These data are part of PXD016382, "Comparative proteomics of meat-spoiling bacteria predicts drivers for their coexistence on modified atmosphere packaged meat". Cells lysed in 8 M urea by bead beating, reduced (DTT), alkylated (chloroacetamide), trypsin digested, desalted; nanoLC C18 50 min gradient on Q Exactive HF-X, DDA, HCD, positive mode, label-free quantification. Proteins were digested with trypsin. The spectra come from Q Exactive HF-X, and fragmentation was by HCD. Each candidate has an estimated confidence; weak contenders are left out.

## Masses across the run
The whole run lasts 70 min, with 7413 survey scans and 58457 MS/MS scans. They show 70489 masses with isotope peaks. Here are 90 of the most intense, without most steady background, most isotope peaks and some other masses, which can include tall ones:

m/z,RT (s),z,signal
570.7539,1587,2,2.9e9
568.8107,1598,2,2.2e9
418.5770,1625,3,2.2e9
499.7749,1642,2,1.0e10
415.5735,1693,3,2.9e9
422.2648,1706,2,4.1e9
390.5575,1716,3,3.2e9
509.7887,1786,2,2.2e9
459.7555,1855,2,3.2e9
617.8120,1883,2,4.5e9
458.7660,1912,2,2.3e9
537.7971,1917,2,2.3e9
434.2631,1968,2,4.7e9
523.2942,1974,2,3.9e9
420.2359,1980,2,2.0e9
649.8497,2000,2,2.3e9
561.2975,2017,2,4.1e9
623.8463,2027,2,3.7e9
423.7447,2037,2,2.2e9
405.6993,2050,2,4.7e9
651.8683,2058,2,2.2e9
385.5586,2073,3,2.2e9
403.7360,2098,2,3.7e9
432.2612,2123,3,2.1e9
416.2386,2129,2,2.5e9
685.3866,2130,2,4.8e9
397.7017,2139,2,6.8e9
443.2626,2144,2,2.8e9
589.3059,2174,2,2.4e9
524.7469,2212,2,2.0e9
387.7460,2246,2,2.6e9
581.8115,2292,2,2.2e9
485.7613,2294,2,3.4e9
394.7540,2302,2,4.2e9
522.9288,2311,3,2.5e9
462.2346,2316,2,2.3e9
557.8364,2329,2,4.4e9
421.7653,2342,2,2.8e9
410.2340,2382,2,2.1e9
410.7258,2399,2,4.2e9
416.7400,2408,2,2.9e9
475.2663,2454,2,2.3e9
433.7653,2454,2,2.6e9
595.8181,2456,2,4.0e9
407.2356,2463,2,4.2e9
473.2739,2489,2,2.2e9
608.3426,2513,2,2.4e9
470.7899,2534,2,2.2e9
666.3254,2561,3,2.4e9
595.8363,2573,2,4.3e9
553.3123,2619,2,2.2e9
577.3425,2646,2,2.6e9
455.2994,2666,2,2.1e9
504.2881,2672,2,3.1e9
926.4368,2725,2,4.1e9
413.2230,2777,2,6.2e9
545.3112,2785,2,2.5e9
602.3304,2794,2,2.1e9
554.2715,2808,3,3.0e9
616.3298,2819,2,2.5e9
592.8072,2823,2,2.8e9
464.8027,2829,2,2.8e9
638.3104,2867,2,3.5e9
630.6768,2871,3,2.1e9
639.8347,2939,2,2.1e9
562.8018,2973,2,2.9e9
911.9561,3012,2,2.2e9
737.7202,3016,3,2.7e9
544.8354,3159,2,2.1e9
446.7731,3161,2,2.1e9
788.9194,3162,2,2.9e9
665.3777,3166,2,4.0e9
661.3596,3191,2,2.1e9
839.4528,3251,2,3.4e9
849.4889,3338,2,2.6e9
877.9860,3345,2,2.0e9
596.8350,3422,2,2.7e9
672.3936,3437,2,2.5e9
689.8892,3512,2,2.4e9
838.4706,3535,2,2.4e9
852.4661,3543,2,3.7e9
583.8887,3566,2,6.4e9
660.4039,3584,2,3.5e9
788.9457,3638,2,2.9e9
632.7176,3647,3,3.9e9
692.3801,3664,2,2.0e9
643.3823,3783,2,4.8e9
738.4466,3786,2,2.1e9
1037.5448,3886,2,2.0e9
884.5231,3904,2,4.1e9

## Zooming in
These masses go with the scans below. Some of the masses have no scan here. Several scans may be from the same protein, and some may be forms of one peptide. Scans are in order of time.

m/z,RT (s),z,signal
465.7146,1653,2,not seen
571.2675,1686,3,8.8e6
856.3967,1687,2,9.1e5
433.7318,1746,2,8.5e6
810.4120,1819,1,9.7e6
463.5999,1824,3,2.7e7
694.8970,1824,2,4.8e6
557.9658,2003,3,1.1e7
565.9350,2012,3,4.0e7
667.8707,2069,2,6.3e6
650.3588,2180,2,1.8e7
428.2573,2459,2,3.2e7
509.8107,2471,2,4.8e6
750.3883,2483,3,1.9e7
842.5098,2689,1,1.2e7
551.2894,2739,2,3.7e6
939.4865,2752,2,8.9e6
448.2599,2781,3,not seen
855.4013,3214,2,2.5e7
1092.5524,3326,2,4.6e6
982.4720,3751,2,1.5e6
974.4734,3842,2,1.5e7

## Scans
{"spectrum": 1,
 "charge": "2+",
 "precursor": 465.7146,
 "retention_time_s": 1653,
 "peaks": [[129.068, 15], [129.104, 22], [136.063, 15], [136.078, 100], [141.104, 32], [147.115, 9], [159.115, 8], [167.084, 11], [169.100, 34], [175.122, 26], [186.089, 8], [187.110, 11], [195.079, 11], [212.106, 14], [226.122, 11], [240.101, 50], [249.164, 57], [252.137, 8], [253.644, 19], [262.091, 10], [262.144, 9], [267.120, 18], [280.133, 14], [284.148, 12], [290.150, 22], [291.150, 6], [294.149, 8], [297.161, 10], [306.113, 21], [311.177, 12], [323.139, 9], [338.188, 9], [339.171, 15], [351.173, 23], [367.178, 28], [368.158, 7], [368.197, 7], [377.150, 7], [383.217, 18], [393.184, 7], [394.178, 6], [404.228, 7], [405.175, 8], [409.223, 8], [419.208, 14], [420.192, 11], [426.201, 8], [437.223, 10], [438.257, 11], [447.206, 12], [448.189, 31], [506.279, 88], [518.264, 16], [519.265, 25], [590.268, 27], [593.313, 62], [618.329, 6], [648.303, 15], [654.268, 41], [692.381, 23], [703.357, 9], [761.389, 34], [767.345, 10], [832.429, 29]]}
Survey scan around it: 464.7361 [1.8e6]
Fragment assignments:
y1-H2O 129.104
imm(Y) 136.078
y1 147.115
a2 249.164
y2 262.144
y3 393.184
y5-CH4SO 590.268
y5 654.268
y6-CH4SO 703.357
y6 767.345
Top candidate: YINM(+15.99)MDK (85%) / YINMM(+15.99)DK (10%)
Same sequence; the site is what is uncertain.

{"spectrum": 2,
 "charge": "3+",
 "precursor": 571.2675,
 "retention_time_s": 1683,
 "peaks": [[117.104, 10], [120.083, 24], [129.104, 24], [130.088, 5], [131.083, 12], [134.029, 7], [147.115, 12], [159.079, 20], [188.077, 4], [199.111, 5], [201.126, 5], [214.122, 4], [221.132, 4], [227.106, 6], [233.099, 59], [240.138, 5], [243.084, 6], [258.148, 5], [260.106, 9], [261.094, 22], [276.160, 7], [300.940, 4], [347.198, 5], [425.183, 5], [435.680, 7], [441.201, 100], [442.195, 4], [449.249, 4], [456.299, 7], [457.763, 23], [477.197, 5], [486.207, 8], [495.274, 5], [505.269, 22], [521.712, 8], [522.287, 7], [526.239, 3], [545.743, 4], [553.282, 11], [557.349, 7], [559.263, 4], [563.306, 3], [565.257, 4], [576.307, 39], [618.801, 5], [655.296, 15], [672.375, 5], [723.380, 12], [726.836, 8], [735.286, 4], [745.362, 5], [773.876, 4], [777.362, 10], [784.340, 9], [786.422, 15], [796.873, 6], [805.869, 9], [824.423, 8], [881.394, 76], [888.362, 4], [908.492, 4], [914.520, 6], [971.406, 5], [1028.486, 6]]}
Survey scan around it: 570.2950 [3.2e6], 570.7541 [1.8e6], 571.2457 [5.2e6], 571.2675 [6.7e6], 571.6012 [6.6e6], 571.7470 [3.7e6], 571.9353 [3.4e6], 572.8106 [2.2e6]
Fragment assignments:
imm(F) 120.083
y1-H2O 129.104
y1-NH3 130.088
a2 131.083
y1 147.115
b2 159.079
y2-H2O 258.148
y2 276.160
y3 347.198
internal TDHA 425.183
b9-H2O²⁺ 435.680
b10-H2O²⁺ 486.207
y5 505.269
parent-H2O³⁺ 565.257
y6 576.307
y12²⁺ 618.801
y7 723.380
y14²⁺ 726.836
y15-CH4SO²⁺ 745.362
y16-CH4SO²⁺ 773.876
y15²⁺ 777.362
y16-H2O²⁺ 796.873
y16²⁺ 805.869
y8 824.423
b9 888.362
b10-H2O 971.406
y10 1028.486
Top candidate: TGTTDHAGM(+15.99)TFAGTAEK (99%)

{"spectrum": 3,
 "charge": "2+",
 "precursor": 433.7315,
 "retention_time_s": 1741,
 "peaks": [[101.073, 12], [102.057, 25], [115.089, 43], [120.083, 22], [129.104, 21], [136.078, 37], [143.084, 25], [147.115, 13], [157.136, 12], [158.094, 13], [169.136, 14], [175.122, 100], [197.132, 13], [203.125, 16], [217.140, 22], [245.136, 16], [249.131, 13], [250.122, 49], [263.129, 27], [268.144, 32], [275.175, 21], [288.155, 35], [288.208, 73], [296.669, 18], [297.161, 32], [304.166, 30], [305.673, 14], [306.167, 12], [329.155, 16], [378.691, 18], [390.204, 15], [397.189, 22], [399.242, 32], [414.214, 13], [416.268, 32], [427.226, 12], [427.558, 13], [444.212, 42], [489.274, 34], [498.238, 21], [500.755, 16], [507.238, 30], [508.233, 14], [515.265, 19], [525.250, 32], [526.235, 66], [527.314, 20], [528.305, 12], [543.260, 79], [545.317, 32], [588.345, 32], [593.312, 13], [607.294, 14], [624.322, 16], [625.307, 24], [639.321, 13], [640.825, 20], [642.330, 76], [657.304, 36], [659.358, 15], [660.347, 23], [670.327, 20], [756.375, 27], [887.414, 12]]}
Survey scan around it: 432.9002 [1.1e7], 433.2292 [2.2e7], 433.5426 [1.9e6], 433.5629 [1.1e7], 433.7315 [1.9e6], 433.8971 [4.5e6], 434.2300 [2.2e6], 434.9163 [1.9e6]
Fragment assignments:
y1-H2O 129.104
imm(Y) 136.078
y1 147.115
a2 250.122
y3 275.175
y4 390.204
y5 489.274
y6 588.345
Top candidate: NYVVDGAK picked at isotope +1 (85%)

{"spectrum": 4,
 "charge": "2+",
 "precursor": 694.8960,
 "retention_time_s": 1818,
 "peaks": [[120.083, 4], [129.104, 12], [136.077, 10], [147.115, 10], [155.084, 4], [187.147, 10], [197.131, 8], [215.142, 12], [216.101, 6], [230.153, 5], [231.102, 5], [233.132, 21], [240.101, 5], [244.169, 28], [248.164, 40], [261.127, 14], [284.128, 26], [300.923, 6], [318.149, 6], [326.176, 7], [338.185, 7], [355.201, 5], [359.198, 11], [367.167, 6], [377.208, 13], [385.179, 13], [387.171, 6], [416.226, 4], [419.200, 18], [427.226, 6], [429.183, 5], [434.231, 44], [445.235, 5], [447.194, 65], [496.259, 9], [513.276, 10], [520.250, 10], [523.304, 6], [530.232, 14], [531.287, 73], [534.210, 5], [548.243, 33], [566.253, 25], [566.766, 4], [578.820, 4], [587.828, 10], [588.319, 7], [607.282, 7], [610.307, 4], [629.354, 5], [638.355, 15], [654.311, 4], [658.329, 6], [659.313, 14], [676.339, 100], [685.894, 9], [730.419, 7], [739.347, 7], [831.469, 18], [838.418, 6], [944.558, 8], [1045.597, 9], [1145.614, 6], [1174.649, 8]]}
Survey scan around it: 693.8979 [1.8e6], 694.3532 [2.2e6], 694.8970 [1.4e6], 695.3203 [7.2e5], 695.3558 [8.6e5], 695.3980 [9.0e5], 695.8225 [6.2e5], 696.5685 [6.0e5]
Fragment assignments:
y1-H2O 129.104
y1 147.115
a2 187.147
b2-H2O 197.131
b2 215.142
y2 244.169
b3-H2O 326.176
y3-H2O 355.201
b4-H2O 427.226
b4 445.235
y9²⁺ 523.304
y10-H2O²⁺ 578.820
y10²⁺ 587.828
y11²⁺ 638.355
parent-H2O²⁺ 685.894
y6 730.419
y7 831.469
y8 944.558
y9 1045.597
b10 1145.614
y10 1174.649
Top candidate: LTETLTTQKEPK (99%)

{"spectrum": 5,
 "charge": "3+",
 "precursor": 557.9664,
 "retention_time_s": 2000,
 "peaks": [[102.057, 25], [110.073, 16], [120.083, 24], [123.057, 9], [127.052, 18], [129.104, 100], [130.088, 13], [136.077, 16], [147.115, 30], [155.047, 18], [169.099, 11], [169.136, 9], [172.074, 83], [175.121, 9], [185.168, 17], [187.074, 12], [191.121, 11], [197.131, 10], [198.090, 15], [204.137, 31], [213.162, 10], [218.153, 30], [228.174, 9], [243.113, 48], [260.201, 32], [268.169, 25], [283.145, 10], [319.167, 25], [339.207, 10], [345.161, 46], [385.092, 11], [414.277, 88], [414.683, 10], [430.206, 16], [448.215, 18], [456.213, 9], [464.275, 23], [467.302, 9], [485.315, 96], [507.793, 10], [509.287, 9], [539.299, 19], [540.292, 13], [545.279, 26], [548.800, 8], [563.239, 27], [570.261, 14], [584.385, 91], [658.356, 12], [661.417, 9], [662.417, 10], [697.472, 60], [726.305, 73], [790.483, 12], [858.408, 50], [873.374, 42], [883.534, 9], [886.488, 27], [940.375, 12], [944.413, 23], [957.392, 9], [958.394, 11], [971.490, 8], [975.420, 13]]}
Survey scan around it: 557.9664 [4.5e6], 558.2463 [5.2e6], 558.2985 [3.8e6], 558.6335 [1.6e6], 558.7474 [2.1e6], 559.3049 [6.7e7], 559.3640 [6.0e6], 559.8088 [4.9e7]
Fragment assignments:
a1 102.057
y1-H2O 129.104
y1-NH3 130.088
y1 147.115
y2 218.153
internal VAP 268.169
internal APVA 339.207
y4 414.277
b8-H2O²⁺ 414.683
b4-H2O 456.213
y5 485.315
b5-H2O 570.261
y6 584.385
y7 697.472
y9 883.534
b9-NH3 958.394
b9 975.420
Top candidate: EDKTNSNGEIVAPVAK (45%) / EDKTNSNGELVAPVAK (45%)
The I/L forms fit the peaks equally well.

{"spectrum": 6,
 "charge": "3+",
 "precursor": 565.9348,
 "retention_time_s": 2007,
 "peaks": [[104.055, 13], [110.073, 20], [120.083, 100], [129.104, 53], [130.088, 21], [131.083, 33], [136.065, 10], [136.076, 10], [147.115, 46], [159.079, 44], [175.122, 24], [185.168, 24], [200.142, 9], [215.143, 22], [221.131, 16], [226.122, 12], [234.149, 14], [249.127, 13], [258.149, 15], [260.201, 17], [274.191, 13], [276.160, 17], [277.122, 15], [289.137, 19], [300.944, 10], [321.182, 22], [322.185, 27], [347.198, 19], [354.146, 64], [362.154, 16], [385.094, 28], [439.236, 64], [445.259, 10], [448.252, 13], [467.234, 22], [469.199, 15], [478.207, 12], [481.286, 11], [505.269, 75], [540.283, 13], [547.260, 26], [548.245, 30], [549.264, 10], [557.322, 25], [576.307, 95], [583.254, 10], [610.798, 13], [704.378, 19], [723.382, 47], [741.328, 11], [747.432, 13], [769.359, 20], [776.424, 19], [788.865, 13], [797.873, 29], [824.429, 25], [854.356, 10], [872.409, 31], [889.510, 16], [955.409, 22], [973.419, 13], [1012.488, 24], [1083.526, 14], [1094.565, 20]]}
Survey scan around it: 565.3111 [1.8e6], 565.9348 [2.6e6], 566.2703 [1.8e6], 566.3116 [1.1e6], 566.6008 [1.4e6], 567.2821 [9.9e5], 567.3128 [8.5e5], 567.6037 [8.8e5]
Relative to scan 2, this peptide measures about 16.00 Da lighter. Recurring here: that scan's b2, y1, y2, y3, y5, y6, y7 and y8. Moved by the same mass, divided by the ion's charge: scan 2's y10 to 1012.488, y12²⁺ to 610.798, y15²⁺ to 769.359, y16²⁺ to 797.873.
Fragment assignments:
imm(M) 104.055
imm(H) 110.073
imm(F) 120.083
y1-H2O 129.104
y1-NH3 130.088
a2 131.083
y1 147.115
b2 159.079
internal TF-CO 221.131
internal TF 249.127
y2-H2O 258.149
y2 276.160
y3 347.198
internal TDH 354.146
y4 448.252
b10-H2O²⁺ 478.207
y5 505.269
y6 576.307
y12²⁺ 610.798
y7 723.382
b8 741.328
y15²⁺ 769.359
y16-H2O²⁺ 788.865
y16²⁺ 797.873
y8 824.429
b9-H2O 854.356
b10-H2O 955.409
b10 973.419
y10 1012.488
y11 1083.526
Top candidate: TGTTDHAGMTFAGTAEK (99%)

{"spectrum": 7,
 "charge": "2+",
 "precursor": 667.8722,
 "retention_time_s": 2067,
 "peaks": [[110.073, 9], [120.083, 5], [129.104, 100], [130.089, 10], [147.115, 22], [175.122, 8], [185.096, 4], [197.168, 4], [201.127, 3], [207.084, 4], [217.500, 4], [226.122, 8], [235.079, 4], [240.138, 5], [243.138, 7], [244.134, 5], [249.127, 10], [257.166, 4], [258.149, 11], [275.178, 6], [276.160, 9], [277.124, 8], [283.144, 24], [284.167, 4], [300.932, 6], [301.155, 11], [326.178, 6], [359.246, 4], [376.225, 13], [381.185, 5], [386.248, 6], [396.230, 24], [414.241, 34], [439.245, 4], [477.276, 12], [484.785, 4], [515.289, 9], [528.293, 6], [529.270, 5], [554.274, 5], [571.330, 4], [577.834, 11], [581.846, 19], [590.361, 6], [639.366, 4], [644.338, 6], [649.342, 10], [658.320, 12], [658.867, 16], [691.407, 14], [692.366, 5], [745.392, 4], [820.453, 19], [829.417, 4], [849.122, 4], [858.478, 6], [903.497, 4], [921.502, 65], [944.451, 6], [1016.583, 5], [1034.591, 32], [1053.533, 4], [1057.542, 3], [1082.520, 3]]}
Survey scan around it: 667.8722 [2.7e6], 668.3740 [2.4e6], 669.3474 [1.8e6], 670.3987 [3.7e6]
Fragment assignments:
y1-H2O 129.104
y1-NH3 130.089
y1 147.115
internal DK 244.134
y2-H2O 257.166
y2-NH3 258.149
y2 275.178
b3-H2O 283.144
b3 301.155
y3 376.225
a4 386.248
b4-H2O 396.230
b4 414.241
y4 477.276
b5 515.289
y10²⁺ 581.846
y5 590.361
y11²⁺ 639.366
b6 644.338
parent-H2O²⁺ 658.867
y6 691.407
y7 820.453
b8 858.478
y8-H2O 903.497
y8 921.502
y9-H2O 1016.583
y9 1034.591
Top candidate: GDKLTETLTTQK (99%)

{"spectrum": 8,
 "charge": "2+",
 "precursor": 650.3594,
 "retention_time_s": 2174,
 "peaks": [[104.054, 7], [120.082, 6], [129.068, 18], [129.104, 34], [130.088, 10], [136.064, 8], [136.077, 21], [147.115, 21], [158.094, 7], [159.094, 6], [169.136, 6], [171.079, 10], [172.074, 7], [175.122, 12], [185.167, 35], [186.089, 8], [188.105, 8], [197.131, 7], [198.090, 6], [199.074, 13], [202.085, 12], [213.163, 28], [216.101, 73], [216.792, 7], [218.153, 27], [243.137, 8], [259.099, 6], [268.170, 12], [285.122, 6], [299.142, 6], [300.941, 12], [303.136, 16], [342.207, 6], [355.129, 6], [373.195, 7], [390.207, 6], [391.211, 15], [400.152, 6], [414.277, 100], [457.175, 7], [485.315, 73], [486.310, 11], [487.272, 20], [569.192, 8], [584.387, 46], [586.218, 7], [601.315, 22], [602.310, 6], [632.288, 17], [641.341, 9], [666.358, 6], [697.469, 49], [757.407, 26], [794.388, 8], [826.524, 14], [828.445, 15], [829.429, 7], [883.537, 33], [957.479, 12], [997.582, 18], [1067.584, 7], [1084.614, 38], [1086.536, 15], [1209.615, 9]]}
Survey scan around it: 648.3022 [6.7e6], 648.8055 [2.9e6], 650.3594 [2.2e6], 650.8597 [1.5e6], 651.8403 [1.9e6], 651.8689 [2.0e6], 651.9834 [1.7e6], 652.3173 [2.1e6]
Fragment assignments:
y1-H2O 129.104
y1-NH3 130.088
y1 147.115
internal PV-CO 169.136
internal NG 172.074
internal IV-CO 185.167
a2 188.105
internal PV 197.131
b2-H2O 198.090
b2-NH3 199.074
internal NS 202.085
internal IV 213.163
b2 216.101
y2 218.153
internal EI 243.137
internal VAP 268.170
b3-H2O 285.122
b3 303.136
internal EIV 342.207
b4-NH3 400.152
y4 414.277
b5-NH3 457.175
y5 485.315
y6 584.387
b6-NH3 586.218
y7 697.469
y9 883.537
y10 997.582
y11-NH3 1067.584
y11 1084.614
Top candidate: TNSNGEIVAPVAK (50%) / TNSNGELVAPVAK (50%)
The I/L forms fit the peaks equally well.

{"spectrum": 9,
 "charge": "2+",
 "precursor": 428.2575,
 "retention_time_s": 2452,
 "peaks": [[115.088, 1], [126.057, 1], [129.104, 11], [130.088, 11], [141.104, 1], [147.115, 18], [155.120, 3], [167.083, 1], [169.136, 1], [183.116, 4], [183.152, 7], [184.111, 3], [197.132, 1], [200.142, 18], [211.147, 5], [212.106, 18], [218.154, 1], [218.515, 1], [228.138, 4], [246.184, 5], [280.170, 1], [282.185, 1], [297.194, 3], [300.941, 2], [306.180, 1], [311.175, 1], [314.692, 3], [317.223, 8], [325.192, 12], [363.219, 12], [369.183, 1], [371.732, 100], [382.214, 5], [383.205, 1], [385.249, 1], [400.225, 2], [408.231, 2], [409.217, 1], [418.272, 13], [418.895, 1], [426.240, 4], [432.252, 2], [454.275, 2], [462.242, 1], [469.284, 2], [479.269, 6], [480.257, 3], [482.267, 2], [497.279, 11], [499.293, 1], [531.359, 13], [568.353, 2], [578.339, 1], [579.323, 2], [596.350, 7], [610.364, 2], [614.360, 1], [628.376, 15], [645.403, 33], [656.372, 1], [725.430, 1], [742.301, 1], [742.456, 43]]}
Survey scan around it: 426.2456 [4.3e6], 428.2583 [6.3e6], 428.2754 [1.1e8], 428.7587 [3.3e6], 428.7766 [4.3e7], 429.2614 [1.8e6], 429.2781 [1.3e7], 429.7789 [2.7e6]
Fragment assignments:
y1-H2O 129.104
y1-NH3 130.088
y1 147.115
a2 200.142
b2 228.138
a3 297.194
y6-NH3²⁺ 306.180
y6²⁺ 314.692
y3 317.223
b3 325.192
internal PVDG 369.183
y4 432.252
internal PVDGL 482.267
y6-H2O 610.364
y6 628.376
Top candidate: NLPVDGLK (95%)
Probable co-eluting peptide: IPNITAVK/2 at m/z 428.27, with b2 211.147, y2 246.184, y4 418.272, y5 531.359, y6 645.403, y7 742.456

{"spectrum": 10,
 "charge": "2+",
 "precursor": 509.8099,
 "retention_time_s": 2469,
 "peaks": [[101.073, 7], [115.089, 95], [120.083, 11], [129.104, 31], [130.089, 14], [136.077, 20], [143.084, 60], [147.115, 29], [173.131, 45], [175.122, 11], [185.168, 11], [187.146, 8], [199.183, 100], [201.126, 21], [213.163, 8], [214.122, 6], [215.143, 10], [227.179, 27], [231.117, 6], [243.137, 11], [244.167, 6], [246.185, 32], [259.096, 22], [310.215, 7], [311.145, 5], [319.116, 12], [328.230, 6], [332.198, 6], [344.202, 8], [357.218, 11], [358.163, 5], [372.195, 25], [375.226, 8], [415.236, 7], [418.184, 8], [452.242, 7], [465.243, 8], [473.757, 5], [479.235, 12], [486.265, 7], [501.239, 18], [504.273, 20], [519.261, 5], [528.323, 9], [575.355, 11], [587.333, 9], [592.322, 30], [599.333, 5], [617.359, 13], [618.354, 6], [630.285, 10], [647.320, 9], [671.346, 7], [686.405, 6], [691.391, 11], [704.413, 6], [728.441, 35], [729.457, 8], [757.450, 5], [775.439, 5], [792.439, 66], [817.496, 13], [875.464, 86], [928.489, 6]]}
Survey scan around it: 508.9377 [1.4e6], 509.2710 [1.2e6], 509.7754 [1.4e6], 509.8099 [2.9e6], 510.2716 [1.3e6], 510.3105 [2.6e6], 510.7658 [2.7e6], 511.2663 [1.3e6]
Fragment assignments:
y1-H2O 129.104
y1-NH3 130.089
y1 147.115
a2 199.183
y2-NH3 201.126
b2 227.179
b3-H2O 310.215
b3 328.230
y3 332.198
y4-CH4SO 415.236
y4 479.235
y5-CH4SO 528.323
y5 592.322
y6 691.391
y7-CH4SO 728.441
y7 792.439
Top candidate: LITVIM(+15.99)NAK (99%)

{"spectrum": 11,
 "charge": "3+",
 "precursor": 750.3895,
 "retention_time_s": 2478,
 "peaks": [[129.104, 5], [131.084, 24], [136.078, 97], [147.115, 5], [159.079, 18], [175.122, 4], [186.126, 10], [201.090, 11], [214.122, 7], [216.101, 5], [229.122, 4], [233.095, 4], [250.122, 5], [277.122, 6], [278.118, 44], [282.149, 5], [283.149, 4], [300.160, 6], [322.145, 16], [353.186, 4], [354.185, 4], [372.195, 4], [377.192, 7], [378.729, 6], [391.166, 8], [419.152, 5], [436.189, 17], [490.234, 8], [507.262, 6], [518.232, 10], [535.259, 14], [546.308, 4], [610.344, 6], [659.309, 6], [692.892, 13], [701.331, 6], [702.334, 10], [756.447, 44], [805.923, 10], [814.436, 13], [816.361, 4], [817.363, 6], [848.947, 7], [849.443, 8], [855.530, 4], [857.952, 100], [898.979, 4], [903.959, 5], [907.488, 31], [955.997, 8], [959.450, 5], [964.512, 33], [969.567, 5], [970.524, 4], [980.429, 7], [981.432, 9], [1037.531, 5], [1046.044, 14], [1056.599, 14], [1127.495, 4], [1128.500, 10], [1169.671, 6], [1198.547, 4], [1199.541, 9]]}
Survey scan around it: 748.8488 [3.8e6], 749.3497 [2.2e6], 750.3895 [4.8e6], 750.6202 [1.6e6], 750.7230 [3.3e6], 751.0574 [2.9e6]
Fragment assignments:
y1-H2O 129.104
a2 131.084
imm(Y) 136.078
y1 147.115
b2 159.079
internal NV-CO 186.126
internal NV 214.122
internal SQ 216.101
internal YN-CO 250.122
internal YN 278.118
b3 322.145
y3-H2O 372.195
y6²⁺ 378.729
b4 436.189
a5 507.262
b5-NH3 518.232
b5 535.259
y4 546.308
internal PLRQD 610.344
y12²⁺ 692.892
y6 756.447
y14-NH3²⁺ 805.923
y14²⁺ 814.436
y15-H2O²⁺ 848.947
y15-NH3²⁺ 849.443
y15²⁺ 857.952
y16-NH3²⁺ 898.979
y16²⁺ 907.488
y17-NH3²⁺ 955.997
y17²⁺ 964.512
y8 969.567
y18-NH3²⁺ 1037.531
y18²⁺ 1046.044
y9 1056.599
y10 1169.671
Top candidate: SAYNVSQDNTLSNVPLRQDK (99%)

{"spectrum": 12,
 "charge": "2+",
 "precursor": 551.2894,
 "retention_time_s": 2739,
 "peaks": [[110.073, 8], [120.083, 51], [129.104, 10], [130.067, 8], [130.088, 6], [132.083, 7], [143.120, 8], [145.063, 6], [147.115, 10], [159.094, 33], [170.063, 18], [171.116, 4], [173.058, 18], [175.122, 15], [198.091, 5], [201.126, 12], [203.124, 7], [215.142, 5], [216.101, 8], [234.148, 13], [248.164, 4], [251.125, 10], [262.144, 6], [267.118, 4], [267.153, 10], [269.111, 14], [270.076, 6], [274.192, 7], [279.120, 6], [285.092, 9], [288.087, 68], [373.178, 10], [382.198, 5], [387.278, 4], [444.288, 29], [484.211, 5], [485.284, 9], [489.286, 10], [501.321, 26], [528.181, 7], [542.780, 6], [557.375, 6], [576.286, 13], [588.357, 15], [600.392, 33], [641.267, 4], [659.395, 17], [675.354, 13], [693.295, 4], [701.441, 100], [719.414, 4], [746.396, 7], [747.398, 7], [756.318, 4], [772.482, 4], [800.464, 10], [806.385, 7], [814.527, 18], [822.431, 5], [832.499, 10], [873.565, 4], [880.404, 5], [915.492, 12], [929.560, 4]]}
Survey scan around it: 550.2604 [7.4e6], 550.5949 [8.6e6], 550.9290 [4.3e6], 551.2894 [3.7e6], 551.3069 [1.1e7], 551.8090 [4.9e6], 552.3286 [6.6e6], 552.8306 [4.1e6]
Fragment assignments:
y1-H2O 129.104
y1-NH3 130.088
y1 147.115
imm(W) 159.094
y2 234.148
y4 444.288
b4-NH3 528.181
parent-NH3²⁺ 542.780
y5 557.375
b5-NH3 641.267
y7 800.464
y8 915.492
Top candidate: WDDQLPISK (99%)
Probable co-eluting peptide: DGDITVNIVR/2 at m/z 551.31, with b2 173.058, y1 175.122, y2 274.192, b3 288.087, y3 387.278, y4 501.321, y5 600.392, y6 701.441, y7 814.527, y8 929.560

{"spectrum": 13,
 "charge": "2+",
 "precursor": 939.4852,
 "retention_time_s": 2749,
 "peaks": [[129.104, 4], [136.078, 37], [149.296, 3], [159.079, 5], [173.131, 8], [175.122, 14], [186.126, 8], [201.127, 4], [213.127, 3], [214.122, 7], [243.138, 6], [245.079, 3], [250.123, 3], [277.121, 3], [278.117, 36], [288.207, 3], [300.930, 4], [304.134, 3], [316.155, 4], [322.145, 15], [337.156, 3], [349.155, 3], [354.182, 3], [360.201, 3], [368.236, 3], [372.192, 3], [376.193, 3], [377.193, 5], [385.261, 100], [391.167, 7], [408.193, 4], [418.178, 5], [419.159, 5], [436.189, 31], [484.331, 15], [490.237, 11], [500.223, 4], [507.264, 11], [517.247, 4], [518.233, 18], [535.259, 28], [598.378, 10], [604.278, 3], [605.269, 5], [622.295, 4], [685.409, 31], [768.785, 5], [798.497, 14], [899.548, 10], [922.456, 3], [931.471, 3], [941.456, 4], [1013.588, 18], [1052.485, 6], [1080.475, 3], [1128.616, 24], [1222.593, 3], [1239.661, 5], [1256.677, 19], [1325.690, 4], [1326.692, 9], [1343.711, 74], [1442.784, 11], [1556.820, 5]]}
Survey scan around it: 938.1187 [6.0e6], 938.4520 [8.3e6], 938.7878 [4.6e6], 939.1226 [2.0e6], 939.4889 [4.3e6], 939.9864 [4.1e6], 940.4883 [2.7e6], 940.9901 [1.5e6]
Compared with scan 11, the neutral mass is about 371.19 Da lighter. Shared peaks include scan 11's b2, b3, b4 and b5. Shifted by that mass: that scan's y4 to 175.122 (y1 here), y6 to 385.261 (y3 here), y8 to 598.378 (y5 here), y9 to 685.409 (y6 here), y10 to 798.497 (y7 here).
Fragment assignments:
imm(Y) 136.078
b2 159.079
internal LS-CO 173.131
y1 175.122
internal NV-CO 186.126
internal LS 201.127
internal NV 214.122
internal YN-CO 250.123
internal YN 278.117
y2 288.207
b3-H2O 304.134
b3 322.145
internal AYN 349.155
y3-NH3 368.236
y3 385.261
a4 408.193
b4-H2O 418.178
b4-NH3 419.159
b4 436.189
y4 484.331
a5 507.264
b5-H2O 517.247
b5-NH3 518.233
b5 535.259
y5 598.378
b6-H2O 604.278
b6-NH3 605.269
b6 622.295
y6 685.409
y7 798.497
y8 899.548
y9 1013.588
a10 1052.485
b10 1080.475
y10 1128.616
y11-NH3 1239.661
y11 1256.677
y12-H2O 1325.690
y12-NH3 1326.692
y12 1343.711
y13 1442.784
y14 1556.820
Top candidate: SAYNVSQDNTLSNVPLR (99%)

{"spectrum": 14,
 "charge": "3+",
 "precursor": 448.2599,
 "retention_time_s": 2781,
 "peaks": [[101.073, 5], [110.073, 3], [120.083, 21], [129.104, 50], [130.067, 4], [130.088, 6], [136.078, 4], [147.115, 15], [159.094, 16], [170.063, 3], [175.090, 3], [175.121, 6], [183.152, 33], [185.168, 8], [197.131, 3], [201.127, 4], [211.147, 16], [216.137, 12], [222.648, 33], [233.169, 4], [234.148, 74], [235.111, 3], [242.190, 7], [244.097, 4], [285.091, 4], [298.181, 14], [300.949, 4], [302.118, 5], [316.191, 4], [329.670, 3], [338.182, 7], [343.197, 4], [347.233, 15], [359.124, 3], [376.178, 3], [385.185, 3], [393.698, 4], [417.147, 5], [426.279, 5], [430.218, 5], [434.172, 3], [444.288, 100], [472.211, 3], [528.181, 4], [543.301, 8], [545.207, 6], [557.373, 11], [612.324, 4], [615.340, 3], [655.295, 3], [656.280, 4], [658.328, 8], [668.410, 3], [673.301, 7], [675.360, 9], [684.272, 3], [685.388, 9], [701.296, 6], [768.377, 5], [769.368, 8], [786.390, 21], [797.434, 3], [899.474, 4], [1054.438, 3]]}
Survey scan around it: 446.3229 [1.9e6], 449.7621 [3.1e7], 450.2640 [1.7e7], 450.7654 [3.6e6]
Against scan 12, the neutral mass is about 241.19 Da heavier. Recurring here: that scan's y1, y2, y4 and y5.
Fragment assignments:
imm(Q) 101.073
y1-H2O 129.104
y1-NH3 130.088
y1 147.115
imm(W) 159.094
internal LP-CO 183.152
internal IS 201.127
internal LP 211.147
y2-H2O 216.137
y4²⁺ 222.648
y2 234.148
b2 242.190
internal DQ 244.097
internal PIS 298.181
internal WD 302.118
b5²⁺ 329.670
y3 347.233
internal DDQ 359.124
b6-NH3²⁺ 385.185
b6²⁺ 393.698
internal WDD 417.147
y4-H2O 426.279
internal KWD 430.218
y4 444.288
internal DDQL 472.211
b4 543.301
internal WDDQ 545.207
y5 557.373
y10²⁺ 615.340
b5 658.328
y6-NH3 668.410
b6-H2O 768.377
b6-NH3 769.368
b6 786.390
b7 899.474
Top candidate: IKWDDQLPISK (90%)

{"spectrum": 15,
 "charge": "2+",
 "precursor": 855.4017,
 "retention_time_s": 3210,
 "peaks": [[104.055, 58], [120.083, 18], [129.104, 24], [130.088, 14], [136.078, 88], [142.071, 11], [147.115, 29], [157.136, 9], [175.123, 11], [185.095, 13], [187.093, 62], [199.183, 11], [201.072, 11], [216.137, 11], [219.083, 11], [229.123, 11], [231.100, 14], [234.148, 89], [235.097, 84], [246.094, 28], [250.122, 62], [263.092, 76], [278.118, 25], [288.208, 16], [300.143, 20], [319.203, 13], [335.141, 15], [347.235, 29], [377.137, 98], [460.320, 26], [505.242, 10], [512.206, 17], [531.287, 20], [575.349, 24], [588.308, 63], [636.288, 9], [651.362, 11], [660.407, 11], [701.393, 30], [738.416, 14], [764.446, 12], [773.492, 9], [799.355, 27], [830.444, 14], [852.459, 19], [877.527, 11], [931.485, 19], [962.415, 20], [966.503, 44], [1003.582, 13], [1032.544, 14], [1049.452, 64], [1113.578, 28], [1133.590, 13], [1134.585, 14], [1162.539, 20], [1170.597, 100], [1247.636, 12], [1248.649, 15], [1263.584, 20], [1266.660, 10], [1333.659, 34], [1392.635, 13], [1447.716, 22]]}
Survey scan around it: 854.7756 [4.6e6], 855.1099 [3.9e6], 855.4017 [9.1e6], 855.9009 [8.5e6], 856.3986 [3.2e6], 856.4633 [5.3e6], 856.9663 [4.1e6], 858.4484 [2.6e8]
Fragment assignments:
imm(M) 104.055
imm(F) 120.083
y1-H2O 129.104
y1-NH3 130.088
imm(Y) 136.078
y1 147.115
y2-H2O 216.137
internal DL 229.123
y2 234.148
a2 235.097
internal MN 246.094
internal NY-CO 250.122
b2 263.092
internal NY 278.118
internal NYG 335.141
y3 347.235
b3 377.137
y4 460.320
y5 575.349
y6 738.416
y7 852.459
y8 966.503
y9 1113.578
y10 1170.597
y11 1333.659
y12 1447.716
Top candidate: MMNYGFNNYDLISK (99%)

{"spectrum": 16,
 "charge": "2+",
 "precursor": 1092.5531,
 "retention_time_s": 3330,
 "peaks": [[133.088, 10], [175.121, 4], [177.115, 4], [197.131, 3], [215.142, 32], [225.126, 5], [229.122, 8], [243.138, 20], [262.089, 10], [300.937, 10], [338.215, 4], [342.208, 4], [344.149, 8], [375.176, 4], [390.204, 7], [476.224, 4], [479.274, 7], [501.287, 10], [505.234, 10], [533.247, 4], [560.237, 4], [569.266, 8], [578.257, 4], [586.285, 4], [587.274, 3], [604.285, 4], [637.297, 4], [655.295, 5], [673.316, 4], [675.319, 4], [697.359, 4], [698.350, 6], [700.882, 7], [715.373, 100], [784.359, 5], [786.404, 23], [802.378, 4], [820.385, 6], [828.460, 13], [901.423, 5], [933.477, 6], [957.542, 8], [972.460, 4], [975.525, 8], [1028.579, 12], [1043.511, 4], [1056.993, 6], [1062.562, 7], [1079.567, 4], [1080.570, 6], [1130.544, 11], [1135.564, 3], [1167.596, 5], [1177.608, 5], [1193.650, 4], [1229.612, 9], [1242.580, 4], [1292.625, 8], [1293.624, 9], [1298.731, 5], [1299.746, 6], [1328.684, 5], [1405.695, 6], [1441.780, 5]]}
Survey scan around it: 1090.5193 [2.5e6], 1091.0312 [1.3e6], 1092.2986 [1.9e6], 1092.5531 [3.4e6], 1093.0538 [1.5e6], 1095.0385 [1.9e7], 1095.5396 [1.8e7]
Fragment assignments: nothing assigned
Top candidate: unknown

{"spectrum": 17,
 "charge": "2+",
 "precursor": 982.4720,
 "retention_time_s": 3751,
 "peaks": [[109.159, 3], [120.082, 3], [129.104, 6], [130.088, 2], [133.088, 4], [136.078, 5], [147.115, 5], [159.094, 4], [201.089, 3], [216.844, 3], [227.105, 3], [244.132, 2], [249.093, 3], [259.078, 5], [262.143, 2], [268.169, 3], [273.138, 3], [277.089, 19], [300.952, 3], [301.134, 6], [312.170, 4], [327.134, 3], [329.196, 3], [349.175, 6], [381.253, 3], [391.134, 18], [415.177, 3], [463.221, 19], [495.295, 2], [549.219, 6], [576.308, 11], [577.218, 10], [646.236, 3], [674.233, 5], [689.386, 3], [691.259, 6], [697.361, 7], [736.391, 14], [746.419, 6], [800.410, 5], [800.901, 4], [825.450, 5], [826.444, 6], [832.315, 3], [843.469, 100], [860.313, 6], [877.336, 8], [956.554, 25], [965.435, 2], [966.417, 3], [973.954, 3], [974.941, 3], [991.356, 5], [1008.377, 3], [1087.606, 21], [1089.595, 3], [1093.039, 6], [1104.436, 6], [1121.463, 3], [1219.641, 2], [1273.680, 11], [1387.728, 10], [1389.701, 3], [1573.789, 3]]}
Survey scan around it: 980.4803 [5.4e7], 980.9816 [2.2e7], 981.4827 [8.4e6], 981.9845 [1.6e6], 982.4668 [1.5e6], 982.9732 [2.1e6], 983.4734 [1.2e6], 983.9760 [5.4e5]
Fragment assignments:
y1-H2O 129.104
y1-NH3 130.088
y1 147.115
imm(W) 159.094
y2-H2O 244.132
a2 249.093
b2-H2O 259.078
y2 262.143
internal LPG 268.169
internal NW-CO 273.138
b2 277.089
internal NW 301.134
b3-CH4SO 327.134
y3 349.175
internal LPGL 381.253
b3 391.134
internal NWN 415.177
y4 463.221
a4 549.219
y5 576.308
b4 577.218
b5-NH3 674.233
y6 689.386
b5 691.259
y7 746.419
y8-H2O 825.450
y8-NH3 826.444
y8 843.469
b6-NH3 860.313
b6 877.336
y9 956.554
parent-NH3²⁺ 973.954
b7-NH3 991.356
b7 1008.377
y10 1087.606
b8-NH3 1104.436
b8 1121.463
y11 1273.680
y12 1387.728
y13 1573.789
Top candidate: M(+15.99)ENWNWMLPGLINSDK (99%)

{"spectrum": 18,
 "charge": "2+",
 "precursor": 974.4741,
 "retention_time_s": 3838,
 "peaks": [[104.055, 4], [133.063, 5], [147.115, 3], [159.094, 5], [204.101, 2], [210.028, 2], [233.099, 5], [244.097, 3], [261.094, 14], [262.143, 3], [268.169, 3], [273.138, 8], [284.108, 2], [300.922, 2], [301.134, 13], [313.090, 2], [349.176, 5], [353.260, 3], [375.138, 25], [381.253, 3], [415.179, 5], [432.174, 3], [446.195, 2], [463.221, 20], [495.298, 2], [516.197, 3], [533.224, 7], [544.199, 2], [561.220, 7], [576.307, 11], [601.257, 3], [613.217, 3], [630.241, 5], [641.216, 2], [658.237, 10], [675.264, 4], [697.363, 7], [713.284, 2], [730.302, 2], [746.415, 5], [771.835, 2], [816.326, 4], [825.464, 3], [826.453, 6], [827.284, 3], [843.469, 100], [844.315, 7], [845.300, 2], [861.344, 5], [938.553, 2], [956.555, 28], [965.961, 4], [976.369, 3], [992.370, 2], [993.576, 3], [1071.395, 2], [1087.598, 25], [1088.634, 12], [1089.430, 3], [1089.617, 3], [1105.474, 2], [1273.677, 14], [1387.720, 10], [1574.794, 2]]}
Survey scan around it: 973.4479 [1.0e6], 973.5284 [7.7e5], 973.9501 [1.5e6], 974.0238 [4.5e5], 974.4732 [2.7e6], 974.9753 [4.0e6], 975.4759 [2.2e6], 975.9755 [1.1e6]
Relative to scan 17, the neutral mass is about 16.00 Da lighter. The peaks in common include that scan's y4, y5, y7, y8, y9, y10, y11 and y12. Moved by the same mass: that scan's b2 to 261.094, b3 to 375.138, b4 to 561.220, b5 to 675.264, b6 to 861.344.
Fragment assignments:
imm(M) 104.055
y1 147.115
imm(W) 159.094
a2 233.099
internal EN 244.097
b2 261.094
y2 262.143
internal LPG 268.169
internal NW-CO 273.138
internal NW 301.134
y3 349.176
b3 375.138
internal LPGL 381.253
internal NWN 415.179
internal NWM 432.174
y4-NH3 446.195
y4 463.221
internal PGLIN 495.298
a4 533.224
b4-NH3 544.199
b4 561.220
y5 576.307
internal NWNW 601.257
b5-NH3 658.237
b5 675.264
y7 746.415
y8-H2O 825.464
y8 843.469
b6-NH3 844.315
b6 861.344
y9 956.555
parent-NH3²⁺ 965.961
y10 1087.598
b8 1105.474
y11 1273.677
y12 1387.720
Top candidate: MENWNWMLPGLINSDK (99%)

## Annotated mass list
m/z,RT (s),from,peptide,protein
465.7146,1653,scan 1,YINM(+15.99)MDK (site uncertain),serine-type D-Ala-D-Ala carboxypeptidase (A0A1D2M098)
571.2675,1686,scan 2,TGTTDHAGM(+15.99)TFAGTAEK,serine-type D-Ala-D-Ala carboxypeptidase (A0A1D2M098)
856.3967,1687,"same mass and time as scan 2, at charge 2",TGTTDHAGM(+15.99)TFAGTAEK,serine-type D-Ala-D-Ala carboxypeptidase (A0A1D2M098)
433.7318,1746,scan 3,NYVVDGAK picked at isotope +1,serine-type D-Ala-D-Ala carboxypeptidase (A0A1D2M098)
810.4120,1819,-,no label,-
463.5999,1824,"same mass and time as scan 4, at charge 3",LTETLTTQKEPK,serine-type D-Ala-D-Ala carboxypeptidase (A0A1D2M098)
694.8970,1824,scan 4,LTETLTTQKEPK,serine-type D-Ala-D-Ala carboxypeptidase (A0A1D2M098)
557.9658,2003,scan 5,EDKTNSNGEIVAPVAK (I or L uncertain),serine-type D-Ala-D-Ala carboxypeptidase (A0A1D2M098)
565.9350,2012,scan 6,TGTTDHAGMTFAGTAEK,serine-type D-Ala-D-Ala carboxypeptidase (A0A1D2M098)
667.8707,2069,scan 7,GDKLTETLTTQK,serine-type D-Ala-D-Ala carboxypeptidase (A0A1D2M098)
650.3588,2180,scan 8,TNSNGEIVAPVAK (I or L uncertain),serine-type D-Ala-D-Ala carboxypeptidase (A0A1D2M098)
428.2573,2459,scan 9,NLPVDGLK,serine-type D-Ala-D-Ala carboxypeptidase (A0A1D2M098)
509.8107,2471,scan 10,LITVIM(+15.99)NAK,serine-type D-Ala-D-Ala carboxypeptidase (A0A1D2M098)
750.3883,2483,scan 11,SAYNVSQDNTLSNVPLRQDK,serine-type D-Ala-D-Ala carboxypeptidase (A0A1D2M098)
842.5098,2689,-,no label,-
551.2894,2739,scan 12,WDDQLPISK,serine-type D-Ala-D-Ala carboxypeptidase (A0A1D2M098)
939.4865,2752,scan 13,SAYNVSQDNTLSNVPLR,serine-type D-Ala-D-Ala carboxypeptidase (A0A1D2M098)
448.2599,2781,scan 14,IKWDDQLPISK,serine-type D-Ala-D-Ala carboxypeptidase (A0A1D2M098)
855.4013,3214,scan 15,MMNYGFNNYDLISK,serine-type D-Ala-D-Ala carboxypeptidase (A0A1D2M098)
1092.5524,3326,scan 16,no label,-
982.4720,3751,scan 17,M(+15.99)ENWNWMLPGLINSDK,serine-type D-Ala-D-Ala carboxypeptidase (A0A1D2M098)
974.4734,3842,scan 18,MENWNWMLPGLINSDK,serine-type D-Ala-D-Ala carboxypeptidase (A0A1D2M098)

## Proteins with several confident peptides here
- Scans 1, 2, 3, 4, 5, 6, 7, 8, 9, 10, 11, 12, 13, 14, 15, 17 and 18: 15 peptides of serine-type D-Ala-D-Ala carboxypeptidase (CNY62_05985, A0A1D2M098). These scans cover residues 84-114, 149-155, 232-272, 277-285, 305-318, 331-345, 364-379 and 437-444 of its 448 residues.